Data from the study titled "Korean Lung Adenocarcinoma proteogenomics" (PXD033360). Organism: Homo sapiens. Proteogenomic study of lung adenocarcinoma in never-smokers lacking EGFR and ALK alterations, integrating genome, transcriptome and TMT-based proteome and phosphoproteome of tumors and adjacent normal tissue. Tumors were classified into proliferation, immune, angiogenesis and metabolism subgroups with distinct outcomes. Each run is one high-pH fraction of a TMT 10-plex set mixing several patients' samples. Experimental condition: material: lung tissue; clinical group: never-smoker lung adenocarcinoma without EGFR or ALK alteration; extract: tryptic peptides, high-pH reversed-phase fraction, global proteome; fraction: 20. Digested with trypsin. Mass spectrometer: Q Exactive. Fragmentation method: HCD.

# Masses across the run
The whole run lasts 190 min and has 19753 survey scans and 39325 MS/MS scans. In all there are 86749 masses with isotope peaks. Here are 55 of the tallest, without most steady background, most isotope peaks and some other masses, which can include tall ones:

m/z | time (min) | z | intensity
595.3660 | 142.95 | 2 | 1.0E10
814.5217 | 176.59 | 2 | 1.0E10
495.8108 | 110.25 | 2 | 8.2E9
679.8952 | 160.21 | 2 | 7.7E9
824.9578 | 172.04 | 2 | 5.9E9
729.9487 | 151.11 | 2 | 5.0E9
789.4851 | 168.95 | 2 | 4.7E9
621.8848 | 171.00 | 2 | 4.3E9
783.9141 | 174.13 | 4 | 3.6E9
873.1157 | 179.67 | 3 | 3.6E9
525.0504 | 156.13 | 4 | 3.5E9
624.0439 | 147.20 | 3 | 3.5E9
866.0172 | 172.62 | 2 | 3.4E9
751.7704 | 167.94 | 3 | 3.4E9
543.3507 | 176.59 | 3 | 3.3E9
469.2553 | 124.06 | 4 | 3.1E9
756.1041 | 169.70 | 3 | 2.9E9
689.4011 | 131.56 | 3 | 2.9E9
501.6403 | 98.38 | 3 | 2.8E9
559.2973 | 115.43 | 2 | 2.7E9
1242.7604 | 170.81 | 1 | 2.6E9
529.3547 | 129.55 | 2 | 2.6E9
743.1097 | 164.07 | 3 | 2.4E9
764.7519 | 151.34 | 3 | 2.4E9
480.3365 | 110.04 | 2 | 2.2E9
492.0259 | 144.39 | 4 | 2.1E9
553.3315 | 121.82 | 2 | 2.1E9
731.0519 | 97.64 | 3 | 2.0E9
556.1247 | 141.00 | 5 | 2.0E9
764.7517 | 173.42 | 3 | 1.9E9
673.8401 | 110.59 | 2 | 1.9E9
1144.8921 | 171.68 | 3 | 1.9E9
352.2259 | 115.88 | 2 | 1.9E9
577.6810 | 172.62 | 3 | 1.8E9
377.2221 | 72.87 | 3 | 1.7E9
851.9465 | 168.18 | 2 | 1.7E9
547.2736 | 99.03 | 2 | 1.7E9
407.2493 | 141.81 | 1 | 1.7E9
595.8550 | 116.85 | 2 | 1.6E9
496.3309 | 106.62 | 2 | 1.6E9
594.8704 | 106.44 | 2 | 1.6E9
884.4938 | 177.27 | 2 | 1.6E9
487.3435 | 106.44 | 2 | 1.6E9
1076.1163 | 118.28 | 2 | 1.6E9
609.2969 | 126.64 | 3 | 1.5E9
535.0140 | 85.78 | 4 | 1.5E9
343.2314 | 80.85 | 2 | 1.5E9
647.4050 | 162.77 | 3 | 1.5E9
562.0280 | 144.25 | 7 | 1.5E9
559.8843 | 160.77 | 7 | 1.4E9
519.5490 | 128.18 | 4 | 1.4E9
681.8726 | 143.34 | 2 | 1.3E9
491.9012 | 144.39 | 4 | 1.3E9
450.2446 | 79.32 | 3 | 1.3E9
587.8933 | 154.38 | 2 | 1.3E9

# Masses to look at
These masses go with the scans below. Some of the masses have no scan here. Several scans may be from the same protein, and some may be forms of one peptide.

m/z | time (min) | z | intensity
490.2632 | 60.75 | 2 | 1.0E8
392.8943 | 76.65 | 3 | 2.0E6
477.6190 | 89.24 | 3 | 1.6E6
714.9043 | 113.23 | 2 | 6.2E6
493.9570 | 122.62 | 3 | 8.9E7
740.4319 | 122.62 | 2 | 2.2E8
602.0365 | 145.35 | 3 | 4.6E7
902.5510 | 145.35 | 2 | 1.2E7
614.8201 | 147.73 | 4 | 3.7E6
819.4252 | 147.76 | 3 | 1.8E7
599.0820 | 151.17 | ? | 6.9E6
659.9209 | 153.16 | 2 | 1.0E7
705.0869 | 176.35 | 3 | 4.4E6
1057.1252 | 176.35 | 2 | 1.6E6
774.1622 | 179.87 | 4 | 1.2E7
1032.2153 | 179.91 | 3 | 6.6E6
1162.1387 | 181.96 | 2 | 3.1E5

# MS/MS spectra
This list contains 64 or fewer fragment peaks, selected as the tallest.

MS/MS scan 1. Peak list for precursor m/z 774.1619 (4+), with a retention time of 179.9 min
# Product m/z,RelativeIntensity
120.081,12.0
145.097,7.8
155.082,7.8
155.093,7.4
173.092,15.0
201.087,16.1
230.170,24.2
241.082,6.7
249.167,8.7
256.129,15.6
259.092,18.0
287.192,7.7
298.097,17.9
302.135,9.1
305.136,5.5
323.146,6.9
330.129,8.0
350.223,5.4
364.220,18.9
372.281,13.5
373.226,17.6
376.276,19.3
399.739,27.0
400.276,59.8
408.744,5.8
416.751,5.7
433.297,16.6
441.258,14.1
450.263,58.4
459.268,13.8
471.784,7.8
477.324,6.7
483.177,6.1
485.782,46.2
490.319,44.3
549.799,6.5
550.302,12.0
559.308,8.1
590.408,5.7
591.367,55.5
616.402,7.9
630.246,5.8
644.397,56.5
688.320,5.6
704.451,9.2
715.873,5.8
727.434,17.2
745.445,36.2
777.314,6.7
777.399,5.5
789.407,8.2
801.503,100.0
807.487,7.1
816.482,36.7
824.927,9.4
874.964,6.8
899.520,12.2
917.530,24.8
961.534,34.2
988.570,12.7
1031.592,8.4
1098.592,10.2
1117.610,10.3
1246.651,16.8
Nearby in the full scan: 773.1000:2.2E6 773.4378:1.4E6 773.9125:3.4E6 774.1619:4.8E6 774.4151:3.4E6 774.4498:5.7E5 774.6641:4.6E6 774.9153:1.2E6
Peak labels: 120.081 is immonium F; 145.097 is TA-CO internal; 155.082 is TA-H2O internal; 173.092 is TA internal; 201.087 is AE internal; 230.170 is whole tag; 241.082 is EE-H2O internal; 259.092 is EE internal; 287.192 is b1; 298.097 is HC[Carbamidomethyl] internal; 302.135 is TAE internal; 323.146 is GQH internal; 330.129 is AEE internal; 372.281 is a2; 376.276 is y1; 400.276 is b2; 433.297 is y2; 483.177 is GQHC[Carbamidomethyl] internal; 490.319 is y3; 549.799 is y8++; 550.302 is y8++ iso1; 591.367 is y4; 616.402 is a4; 644.397 is b4; 704.451 is y5; 715.873 is y11++; 727.434 is b5-H2O; 745.445 is b5; 789.407 is y12++; 801.503 is y6; 816.482 is b6; 824.927 is y13++; 899.520 is b7-H2O; 917.530 is b7; 961.534 is y7; 988.570 is b8; 1098.592 is y8; 1117.610 is b9; 1246.651 is b10
Best candidate: [TMT6plex]-GLPFTATAEEVVAFFGQHC[Carbamidomethyl]PITGGK[TMT6plex] as its M+1 isotope 0.99
From: Epithelial splicing regulatory protein 1 (ESRP1, Q6NXG1)

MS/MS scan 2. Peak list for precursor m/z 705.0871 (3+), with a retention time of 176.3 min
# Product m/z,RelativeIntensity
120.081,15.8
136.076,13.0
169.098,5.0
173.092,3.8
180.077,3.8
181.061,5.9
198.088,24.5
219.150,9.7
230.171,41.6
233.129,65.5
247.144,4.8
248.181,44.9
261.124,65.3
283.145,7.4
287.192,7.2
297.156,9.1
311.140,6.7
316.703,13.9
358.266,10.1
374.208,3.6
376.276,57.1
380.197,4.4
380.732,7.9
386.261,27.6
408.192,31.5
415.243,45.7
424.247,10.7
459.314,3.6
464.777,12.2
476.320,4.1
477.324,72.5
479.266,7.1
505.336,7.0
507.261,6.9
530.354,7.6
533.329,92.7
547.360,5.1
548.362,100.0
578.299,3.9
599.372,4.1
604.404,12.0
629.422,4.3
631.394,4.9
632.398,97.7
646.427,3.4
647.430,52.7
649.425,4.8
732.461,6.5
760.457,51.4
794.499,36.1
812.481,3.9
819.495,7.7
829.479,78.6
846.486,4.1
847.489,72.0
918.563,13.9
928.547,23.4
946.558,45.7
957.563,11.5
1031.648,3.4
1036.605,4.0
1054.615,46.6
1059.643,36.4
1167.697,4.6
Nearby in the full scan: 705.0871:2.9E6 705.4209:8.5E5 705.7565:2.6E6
Peak labels: 120.081 is immonium F; 136.076 is immonium Y; 173.092 is AT internal; 219.150 is VF-CO internal; 230.171 is whole tag; 233.129 is PY-CO internal; 247.144 is VF internal; 261.124 is PY internal; 283.145 is YF-CO internal; 287.192 is b1; 311.140 is YF internal; 358.266 is a2; 374.208 is LPY internal; 376.276 is y1; 386.261 is b2; 408.192 is PYF internal; 459.314 is y2-H2O; 477.324 is y2; 505.336 is a3; 507.261 is PYFV internal; 530.354 is y3-H2O; 533.329 is b3; 548.362 is y3; 578.299 is PYFVA internal; 604.404 is a4; 629.422 is y4-H2O; 632.398 is b4; 647.430 is y4; 732.461 is a5; 760.457 is b5; 794.499 is y5; 819.495 is a6; 829.479 is b6-H2O; 847.489 is b6; 918.563 is a7; 928.547 is b7-H2O; 946.558 is b7; 957.563 is y6; 1031.648 is a8; 1036.605 is y7-H2O; 1054.615 is y7; 1059.643 is b8; 1167.697 is y8
Best candidate: [TMT6plex]-GVFVQSVLPYFVATK[TMT6plex] 0.99
From: Very-long-chain 3-oxoacyl-CoA reductase (HSD17B12, Q53GQ0)

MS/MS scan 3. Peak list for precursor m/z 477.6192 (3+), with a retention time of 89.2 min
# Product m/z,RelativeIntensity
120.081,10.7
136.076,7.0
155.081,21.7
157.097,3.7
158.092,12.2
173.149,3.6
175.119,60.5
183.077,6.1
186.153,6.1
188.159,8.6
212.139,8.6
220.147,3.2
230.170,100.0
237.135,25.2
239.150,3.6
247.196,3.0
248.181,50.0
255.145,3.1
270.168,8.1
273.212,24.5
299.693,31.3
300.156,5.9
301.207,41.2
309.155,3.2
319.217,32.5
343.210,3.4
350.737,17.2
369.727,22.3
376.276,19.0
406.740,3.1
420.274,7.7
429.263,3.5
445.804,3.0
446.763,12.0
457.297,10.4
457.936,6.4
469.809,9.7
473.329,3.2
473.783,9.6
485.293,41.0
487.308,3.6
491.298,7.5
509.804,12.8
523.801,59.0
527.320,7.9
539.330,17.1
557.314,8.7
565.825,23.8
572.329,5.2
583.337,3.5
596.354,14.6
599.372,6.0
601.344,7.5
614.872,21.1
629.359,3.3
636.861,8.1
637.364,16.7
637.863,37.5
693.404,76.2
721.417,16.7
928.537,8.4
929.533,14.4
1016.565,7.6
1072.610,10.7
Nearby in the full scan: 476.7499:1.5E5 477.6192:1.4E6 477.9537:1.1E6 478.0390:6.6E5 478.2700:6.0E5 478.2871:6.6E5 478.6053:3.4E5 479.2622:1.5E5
Peak labels: 155.081 is PG internal; 158.092 is y1-NH3; 175.119 is y1; 230.170 is whole tag; 270.168 is y5++; 273.212 is a1; 301.207 is b1; 309.155 is PGPG internal; 369.727 is b5++; 446.763 is b7++; 457.297 is a3; 473.783 is y9++; 485.293 is b3; 523.801 is b9++; 539.330 is y5; 557.314 is y11-NH3++; 565.825 is y11++; 572.329 is b10++; 596.354 is y6; 693.404 is y7; 721.417 is b5-NH3; 929.533 is y9-NH3; 1016.565 is y10-NH3
Best candidate: [TMT6plex]-APSPRPGPGPLR 0.99
From: RelA-associated inhibitor (PPP1R13L, Q8WUF5)

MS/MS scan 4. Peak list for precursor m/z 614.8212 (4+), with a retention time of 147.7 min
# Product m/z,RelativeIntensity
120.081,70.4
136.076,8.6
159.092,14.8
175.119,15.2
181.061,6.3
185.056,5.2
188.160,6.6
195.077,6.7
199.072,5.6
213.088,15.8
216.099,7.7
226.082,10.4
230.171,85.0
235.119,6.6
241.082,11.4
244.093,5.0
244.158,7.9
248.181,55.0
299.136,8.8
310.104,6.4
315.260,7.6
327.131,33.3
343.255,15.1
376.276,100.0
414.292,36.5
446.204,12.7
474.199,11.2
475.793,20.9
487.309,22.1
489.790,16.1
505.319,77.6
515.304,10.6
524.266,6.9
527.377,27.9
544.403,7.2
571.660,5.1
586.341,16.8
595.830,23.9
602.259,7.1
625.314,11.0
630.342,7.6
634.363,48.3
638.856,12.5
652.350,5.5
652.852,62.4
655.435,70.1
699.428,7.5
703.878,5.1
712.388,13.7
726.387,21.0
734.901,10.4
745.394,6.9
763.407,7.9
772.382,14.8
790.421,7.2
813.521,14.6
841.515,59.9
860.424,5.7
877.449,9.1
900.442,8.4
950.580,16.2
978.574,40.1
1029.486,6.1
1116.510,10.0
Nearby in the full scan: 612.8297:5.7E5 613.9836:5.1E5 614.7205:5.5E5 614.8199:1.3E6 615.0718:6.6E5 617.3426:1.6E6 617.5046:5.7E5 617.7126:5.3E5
Peak labels: 120.081 is immonium F; 159.092 is immonium W; 213.088 is PD internal; 216.099 is NE-CO internal; 226.082 is NE-H2O internal; 230.171 is whole tag; 235.119 is HP internal; 244.093 is NE internal; 244.158 is y2-H2O++; 315.260 is a1; 327.131 is PDN internal; 343.255 is b1; 376.276 is y1; 414.292 is b2; 474.199 is PDNF internal; 487.309 is y2-H2O; 489.790 is b6++; 505.319 is y2; 527.377 is b3; 595.830 is b8++; 602.259 is PDNFQ internal; 634.363 is y3; 652.852 is b9++; 655.435 is b4; 726.387 is b10++; 745.394 is y4-H2O; 763.407 is y4; 790.421 is b11++; 813.521 is a5; 841.515 is b5; 860.424 is y5-NH3; 877.449 is y5; 950.580 is a6; 978.574 is b6
Best candidate: [TMT6plex]-LALQWHPDNFQNEEEK[TMT6plex] 0.99
From: DnaJ homolog subfamily C member 3 (DNAJC3, Q13217)

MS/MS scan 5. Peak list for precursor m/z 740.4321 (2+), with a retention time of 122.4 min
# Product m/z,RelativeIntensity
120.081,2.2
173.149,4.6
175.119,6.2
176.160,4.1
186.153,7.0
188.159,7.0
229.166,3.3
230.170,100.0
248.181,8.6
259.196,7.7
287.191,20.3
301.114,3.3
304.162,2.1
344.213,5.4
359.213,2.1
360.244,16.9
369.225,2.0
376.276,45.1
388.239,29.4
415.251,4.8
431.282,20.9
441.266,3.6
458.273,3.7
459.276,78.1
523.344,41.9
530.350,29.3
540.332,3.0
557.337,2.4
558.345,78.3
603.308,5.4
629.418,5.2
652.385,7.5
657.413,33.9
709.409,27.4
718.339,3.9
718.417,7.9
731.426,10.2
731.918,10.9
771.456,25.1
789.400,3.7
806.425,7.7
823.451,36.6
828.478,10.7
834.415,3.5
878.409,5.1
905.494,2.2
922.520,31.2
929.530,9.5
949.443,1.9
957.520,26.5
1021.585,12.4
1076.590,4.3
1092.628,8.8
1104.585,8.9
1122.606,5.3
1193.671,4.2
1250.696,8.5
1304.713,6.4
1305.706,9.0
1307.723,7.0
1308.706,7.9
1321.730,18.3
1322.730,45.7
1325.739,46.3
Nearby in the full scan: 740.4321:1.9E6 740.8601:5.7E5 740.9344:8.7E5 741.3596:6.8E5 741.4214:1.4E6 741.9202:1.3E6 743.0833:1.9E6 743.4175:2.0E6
Peak labels: 120.081 is immonium F; 230.170 is whole tag; 259.196 is a1; 287.191 is b1; 301.114 is NGE internal; 360.244 is a2; 376.276 is y1; 388.239 is b2; 431.282 is a3; 441.266 is b3-H2O; 459.276 is b3; 523.344 is y2; 530.350 is a4; 540.332 is b4-H2O; 558.345 is b4; 629.418 is a5; 652.385 is y3; 657.413 is b5; 709.409 is y4; 731.426 is parent-H2O++; 731.918 is parent-NH3++; 771.456 is b6; 806.425 is y5-NH3; 823.451 is y5; 828.478 is b7; 905.494 is y6-NH3; 922.520 is y6; 929.530 is a8; 957.520 is b8; 1021.585 is y7; 1076.590 is a9; 1092.628 is y8; 1104.585 is b9; 1193.671 is y9
Best candidate: [TMT6plex]-GTAVVNGEFK[TMT6plex] 0.99
From: Thioredoxin-dependent peroxide reductase, mitochondrial (PRDX3, P30048)

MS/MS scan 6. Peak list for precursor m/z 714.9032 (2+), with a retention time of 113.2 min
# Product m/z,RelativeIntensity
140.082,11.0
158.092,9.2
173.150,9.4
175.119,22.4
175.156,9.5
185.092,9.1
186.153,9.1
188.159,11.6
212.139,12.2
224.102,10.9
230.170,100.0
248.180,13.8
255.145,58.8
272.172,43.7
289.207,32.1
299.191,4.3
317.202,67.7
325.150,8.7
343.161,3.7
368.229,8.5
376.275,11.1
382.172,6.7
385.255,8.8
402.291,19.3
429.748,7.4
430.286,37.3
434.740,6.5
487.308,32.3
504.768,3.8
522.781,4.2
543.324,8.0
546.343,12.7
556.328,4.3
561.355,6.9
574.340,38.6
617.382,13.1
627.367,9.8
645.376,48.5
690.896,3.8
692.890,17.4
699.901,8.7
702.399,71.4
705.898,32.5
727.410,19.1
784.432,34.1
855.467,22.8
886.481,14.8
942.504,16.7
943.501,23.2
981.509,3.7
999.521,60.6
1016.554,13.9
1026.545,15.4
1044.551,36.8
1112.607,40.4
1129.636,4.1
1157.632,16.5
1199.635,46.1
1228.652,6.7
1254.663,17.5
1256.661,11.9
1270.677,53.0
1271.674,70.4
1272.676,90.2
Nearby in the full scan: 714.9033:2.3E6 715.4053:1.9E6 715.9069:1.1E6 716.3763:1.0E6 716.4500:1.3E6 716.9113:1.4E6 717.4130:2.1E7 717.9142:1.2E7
Peak labels: 158.092 is y1-NH3; 175.119 is y1; 185.092 is PS internal; 230.170 is whole tag; 255.145 is y2-NH3; 272.172 is y2; 289.207 is a1; 317.202 is b1; 343.161 is PSGT internal; 368.229 is y3-NH3; 385.255 is y3; 402.291 is a2; 430.286 is b2; 487.308 is b3; 543.324 is y5; 546.343 is a4; 556.328 is b4-H2O; 574.340 is b4; 617.382 is a5; 627.367 is b5-H2O; 645.376 is b5; 702.399 is b6; 705.898 is parent-H2O++; 727.410 is y7; 784.432 is y8; 855.467 is y9; 886.481 is b8; 942.504 is y10; 943.501 is b9; 981.509 is y11-H2O; 999.521 is y11; 1016.554 is a10; 1026.545 is b10-H2O; 1044.551 is b10; 1112.607 is y12; 1129.636 is a11; 1157.632 is b11
Best candidate: [TMT6plex]-SLGSAGPSGTLPR 0.99
From: RelA-associated inhibitor (PPP1R13L, Q8WUF5)

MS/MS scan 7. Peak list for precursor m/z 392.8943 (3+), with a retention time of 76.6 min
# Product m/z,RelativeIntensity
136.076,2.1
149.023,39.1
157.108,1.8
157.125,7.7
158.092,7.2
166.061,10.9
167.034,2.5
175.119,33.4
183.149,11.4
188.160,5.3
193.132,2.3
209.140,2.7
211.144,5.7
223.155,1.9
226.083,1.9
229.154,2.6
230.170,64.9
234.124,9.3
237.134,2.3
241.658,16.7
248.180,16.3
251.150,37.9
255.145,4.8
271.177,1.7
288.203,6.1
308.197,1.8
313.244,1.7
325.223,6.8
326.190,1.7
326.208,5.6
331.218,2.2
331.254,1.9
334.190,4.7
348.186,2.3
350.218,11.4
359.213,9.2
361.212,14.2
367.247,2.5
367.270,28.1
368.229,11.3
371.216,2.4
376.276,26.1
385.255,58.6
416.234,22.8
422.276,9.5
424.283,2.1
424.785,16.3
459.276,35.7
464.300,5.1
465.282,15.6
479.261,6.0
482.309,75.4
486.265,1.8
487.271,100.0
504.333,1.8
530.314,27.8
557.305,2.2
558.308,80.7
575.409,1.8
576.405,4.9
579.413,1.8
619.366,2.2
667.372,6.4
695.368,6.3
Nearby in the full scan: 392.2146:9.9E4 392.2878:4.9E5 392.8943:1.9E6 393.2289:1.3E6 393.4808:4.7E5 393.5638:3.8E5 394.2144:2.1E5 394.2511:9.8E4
Peak labels: 157.108 is y1-H2O; 158.092 is y1-NH3; 175.119 is y1; 183.149 is PL-CO internal; 193.132 is y3++; 211.144 is PL internal; 230.170 is whole tag; 241.658 is y4++; 271.177 is y2-NH3; 288.203 is y2; 308.197 is PPL internal; 331.218 is a1; 348.186 is b5++; 359.213 is b1; 367.247 is y3-H2O; 368.229 is y3-NH3; 385.255 is y3; 416.234 is b2; 459.276 is a3; 464.300 is y4-H2O; 465.282 is y4-NH3; 482.309 is y4; 487.271 is b3; 530.314 is a4; 558.308 is b4; 619.366 is y5; 667.372 is a5; 695.368 is b5
Best candidate: [TMT6plex]-EGAAHPPLR 0.99
From: Leukocyte immunoglobulin-like receptor subfamily A member 4 (LILRA4, P59901) (or a close relative)

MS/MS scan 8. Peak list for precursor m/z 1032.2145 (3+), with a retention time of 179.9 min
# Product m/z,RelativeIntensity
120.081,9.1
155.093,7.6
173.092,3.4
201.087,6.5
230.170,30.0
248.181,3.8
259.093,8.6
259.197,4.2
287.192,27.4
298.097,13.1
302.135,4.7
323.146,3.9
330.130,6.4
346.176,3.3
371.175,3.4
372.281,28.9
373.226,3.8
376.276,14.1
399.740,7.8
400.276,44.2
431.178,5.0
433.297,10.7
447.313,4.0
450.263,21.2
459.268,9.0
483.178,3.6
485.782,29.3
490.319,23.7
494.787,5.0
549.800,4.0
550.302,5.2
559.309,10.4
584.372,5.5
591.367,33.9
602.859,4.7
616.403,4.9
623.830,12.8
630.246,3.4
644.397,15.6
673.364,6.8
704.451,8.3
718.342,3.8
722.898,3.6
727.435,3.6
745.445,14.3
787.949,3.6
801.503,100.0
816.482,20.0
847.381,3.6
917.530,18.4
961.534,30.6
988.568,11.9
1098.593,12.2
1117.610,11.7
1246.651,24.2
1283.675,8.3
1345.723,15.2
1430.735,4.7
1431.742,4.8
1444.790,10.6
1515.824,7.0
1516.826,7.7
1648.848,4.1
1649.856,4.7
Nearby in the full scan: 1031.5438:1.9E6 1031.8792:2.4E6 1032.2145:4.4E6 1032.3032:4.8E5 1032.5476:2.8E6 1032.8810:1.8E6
Peak labels: 120.081 is immonium F; 173.092 is TA internal; 201.087 is AE internal; 230.170 is whole tag; 259.093 is EE internal; 259.197 is a1; 287.192 is b1; 298.097 is HC[Carbamidomethyl] internal; 302.135 is TAE internal; 323.146 is GQH internal; 330.130 is AEE internal; 346.176 is PFT internal; 371.175 is C[Carbamidomethyl]PI internal; 372.281 is a2; 376.276 is y1; 400.276 is b2; 431.178 is TAEE internal; 433.297 is y2; 483.178 is GQHC[Carbamidomethyl] internal; 490.319 is y3; 549.800 is y8++; 550.302 is y8++ iso1; 591.367 is y4; 616.403 is a4; 644.397 is b4; 704.451 is y5; 727.435 is b5-H2O; 745.445 is b5; 801.503 is y6; 816.482 is b6; 917.530 is b7; 961.534 is y7; 988.568 is b8; 1098.593 is y8; 1117.610 is b9; 1246.651 is b10; 1283.675 is y10; 1345.723 is b11; 1430.735 is y11; 1431.742 is y11 iso1; 1444.790 is b12; 1515.824 is b13; 1516.826 is b13 iso1; 1648.848 is y13; 1649.856 is y13 iso1
Best candidate: [TMT6plex]-GLPFTATAEEVVAFFGQHC[Carbamidomethyl]PITGGK[TMT6plex] as its M+2 isotope 0.99
From: Epithelial splicing regulatory protein 1 (ESRP1, Q6NXG1)

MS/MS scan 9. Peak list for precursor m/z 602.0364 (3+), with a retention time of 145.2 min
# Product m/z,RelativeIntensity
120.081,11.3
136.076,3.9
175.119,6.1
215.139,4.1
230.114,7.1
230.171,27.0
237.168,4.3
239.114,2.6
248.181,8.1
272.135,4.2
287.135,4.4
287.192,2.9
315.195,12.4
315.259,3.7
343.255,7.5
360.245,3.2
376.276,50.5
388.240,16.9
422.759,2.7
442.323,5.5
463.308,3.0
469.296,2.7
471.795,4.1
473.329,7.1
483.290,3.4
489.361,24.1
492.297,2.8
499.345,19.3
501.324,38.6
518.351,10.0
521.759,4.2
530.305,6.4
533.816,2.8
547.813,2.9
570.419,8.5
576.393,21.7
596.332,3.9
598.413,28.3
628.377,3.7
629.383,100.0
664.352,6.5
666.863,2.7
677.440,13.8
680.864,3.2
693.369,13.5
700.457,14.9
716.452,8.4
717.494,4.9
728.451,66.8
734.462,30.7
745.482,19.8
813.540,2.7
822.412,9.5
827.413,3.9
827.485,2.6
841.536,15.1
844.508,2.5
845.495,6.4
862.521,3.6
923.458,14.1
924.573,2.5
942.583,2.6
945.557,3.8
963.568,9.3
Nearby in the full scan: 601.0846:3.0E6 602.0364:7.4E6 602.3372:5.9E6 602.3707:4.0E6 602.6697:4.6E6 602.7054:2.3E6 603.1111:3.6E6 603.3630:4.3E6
Peak labels: 215.139 is TI internal; 230.114 is TQ internal; 230.171 is whole tag; 287.135 is TQG internal; 287.192 is b1; 360.245 is a2; 376.276 is y1; 388.240 is b2; 422.759 is y6-H2O++; 473.329 is a3; 489.361 is y2; 501.324 is b3; 576.393 is y3; 629.383 is b4; 677.440 is y4; 700.457 is a5; 716.452 is y5-H2O; 728.451 is b5; 734.462 is y5; 813.540 is a6; 841.536 is b6; 844.508 is y6-H2O; 845.495 is y6-NH3; 862.521 is y6; 924.573 is b7-H2O; 942.583 is b7; 945.557 is y7-H2O; 963.568 is y7
Best candidate: [TMT6plex]-GTIQVITQGTSLK[TMT6plex] 0.99
From: D-3-phosphoglycerate dehydrogenase (PHGDH, O43175)

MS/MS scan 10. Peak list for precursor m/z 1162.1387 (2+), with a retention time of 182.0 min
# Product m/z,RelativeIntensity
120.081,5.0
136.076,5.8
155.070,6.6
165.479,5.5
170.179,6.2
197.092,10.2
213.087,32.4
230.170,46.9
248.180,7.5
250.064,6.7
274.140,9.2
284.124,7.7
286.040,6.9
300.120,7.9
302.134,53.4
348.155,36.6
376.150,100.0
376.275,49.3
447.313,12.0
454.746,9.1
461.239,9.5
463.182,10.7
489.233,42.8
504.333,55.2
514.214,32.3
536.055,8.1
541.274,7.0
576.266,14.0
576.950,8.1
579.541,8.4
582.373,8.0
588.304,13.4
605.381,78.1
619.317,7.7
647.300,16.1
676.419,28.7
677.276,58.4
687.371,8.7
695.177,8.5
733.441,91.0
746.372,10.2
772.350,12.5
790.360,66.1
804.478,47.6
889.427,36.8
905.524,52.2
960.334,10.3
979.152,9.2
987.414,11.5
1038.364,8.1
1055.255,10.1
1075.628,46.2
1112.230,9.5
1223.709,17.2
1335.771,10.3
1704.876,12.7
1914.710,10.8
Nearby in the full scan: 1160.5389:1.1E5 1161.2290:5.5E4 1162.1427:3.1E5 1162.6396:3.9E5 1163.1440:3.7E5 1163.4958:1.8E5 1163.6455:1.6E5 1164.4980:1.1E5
Peak labels: 120.081 is immonium F; 136.076 is immonium Y; 197.092 is b2-H2O; 213.087 is PD internal; 230.170 is whole tag; 274.140 is a3; 284.124 is b3-H2O; 300.120 is SPD internal; 302.134 is b3; 376.150 is PDY internal; 376.275 is y1; 447.313 is y2; 463.182 is SPDY internal; 489.233 is PDYL internal; 504.333 is y3; 514.214 is b5; 588.304 is PDYLV internal; 605.381 is y4; 676.419 is y5; 677.276 is b6; 687.371 is PDYLVV internal; 733.441 is y6; 772.350 is b7-H2O; 790.360 is b7; 804.478 is y7; 889.427 is b8; 905.524 is y8; 1075.628 is y10; 1335.771 is y12
Best candidate: [Acetyl]-TASPDYLVVLFGITAGATGAK[TMT6plex] 0.99
From: Epithelial splicing regulatory protein 1 (ESRP1, Q6NXG1)

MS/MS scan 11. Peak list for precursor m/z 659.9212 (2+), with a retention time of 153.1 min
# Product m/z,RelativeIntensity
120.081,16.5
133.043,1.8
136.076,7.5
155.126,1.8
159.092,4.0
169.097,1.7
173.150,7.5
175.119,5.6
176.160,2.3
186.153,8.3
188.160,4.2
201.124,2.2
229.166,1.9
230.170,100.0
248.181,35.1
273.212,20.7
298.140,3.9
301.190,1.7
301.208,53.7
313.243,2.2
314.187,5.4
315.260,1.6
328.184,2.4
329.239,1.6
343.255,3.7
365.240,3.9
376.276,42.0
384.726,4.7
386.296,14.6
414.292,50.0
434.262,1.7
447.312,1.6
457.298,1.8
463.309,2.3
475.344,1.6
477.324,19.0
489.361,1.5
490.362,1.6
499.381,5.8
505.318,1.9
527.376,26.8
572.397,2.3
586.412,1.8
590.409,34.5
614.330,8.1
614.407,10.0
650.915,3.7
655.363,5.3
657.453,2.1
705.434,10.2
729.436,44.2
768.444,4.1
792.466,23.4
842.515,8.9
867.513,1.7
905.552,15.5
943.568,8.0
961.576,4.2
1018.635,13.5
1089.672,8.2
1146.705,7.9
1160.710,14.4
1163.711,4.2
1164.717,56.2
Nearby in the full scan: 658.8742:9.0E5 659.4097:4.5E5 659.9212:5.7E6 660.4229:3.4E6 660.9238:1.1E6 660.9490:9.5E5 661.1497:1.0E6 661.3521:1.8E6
Peak labels: 201.124 is LS internal; 230.170 is whole tag; 273.212 is a1; 301.208 is b1; 376.276 is y1; 386.296 is a2; 414.292 is b2; 477.324 is y2; 499.381 is a3; 527.376 is b3; 572.397 is y3-H2O; 586.412 is a4; 590.409 is y3; 614.407 is b4; 650.915 is parent-H2O++; 705.434 is y4; 729.436 is b5; 792.466 is y5; 842.515 is b6; 905.552 is y6; 943.568 is b7; 1018.635 is y7
Best candidate: [TMT6plex]-ALLSDLTK[TMT6plex] 0.99
From: Thioredoxin-dependent peroxide reductase, mitochondrial (PRDX3, P30048)

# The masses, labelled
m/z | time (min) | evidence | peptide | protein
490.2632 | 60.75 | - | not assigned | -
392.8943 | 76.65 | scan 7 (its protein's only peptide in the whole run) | [TMT6plex]-EGAAHPPLR | LILRA4 (or a close relative) (rests on one peptide)
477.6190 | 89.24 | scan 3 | [TMT6plex]-APSPRPGPGPLR | PPP1R13L
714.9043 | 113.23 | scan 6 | [TMT6plex]-SLGSAGPSGTLPR | PPP1R13L
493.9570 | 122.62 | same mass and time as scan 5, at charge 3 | [TMT6plex]-GTAVVNGEFK[TMT6plex] | PRDX3
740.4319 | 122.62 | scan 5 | [TMT6plex]-GTAVVNGEFK[TMT6plex] | PRDX3
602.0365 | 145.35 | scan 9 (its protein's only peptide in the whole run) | [TMT6plex]-GTIQVITQGTSLK[TMT6plex] | PHGDH (rests on one peptide)
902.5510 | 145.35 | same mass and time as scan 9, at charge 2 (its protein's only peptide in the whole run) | [TMT6plex]-GTIQVITQGTSLK[TMT6plex] | PHGDH (rests on one peptide)
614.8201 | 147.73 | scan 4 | [TMT6plex]-LALQWHPDNFQNEEEK[TMT6plex] | DNAJC3
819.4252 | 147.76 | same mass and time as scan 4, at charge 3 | [TMT6plex]-LALQWHPDNFQNEEEK[TMT6plex] | DNAJC3
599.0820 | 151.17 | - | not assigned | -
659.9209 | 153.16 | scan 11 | [TMT6plex]-ALLSDLTK[TMT6plex] | PRDX3
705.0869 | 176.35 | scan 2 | [TMT6plex]-GVFVQSVLPYFVATK[TMT6plex] | HSD17B12
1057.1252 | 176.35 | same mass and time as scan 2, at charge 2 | [TMT6plex]-GVFVQSVLPYFVATK[TMT6plex] | HSD17B12
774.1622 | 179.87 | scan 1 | [TMT6plex]-GLPFTATAEEVVAFFGQHC[Carbamidomethyl]PITGGK[TMT6plex] as its M+1 isotope | ESRP1
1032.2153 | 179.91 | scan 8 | [TMT6plex]-GLPFTATAEEVVAFFGQHC[Carbamidomethyl]PITGGK[TMT6plex] as its M+2 isotope | ESRP1
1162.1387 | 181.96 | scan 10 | [Acetyl]-TASPDYLVVLFGITAGATGAK[TMT6plex] | ESRP1

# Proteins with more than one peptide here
- Scans 1, 8 and 10: 2 peptides of Epithelial splicing regulatory protein 1 (ESRP1, Q6NXG1). These scans cover residues 2-22 and 332-356 of its 681 residues.
- Scans 3 and 6: 2 peptides of RelA-associated inhibitor (PPP1R13L, Q8WUF5). These scans cover residues 156-167 and 332-344 of its 828 residues.
- Scans 5 and 11: 2 peptides of Thioredoxin-dependent peroxide reductase, mitochondrial (PRDX3, P30048). These scans cover residues 74-83 and 159-166 of its 256 residues.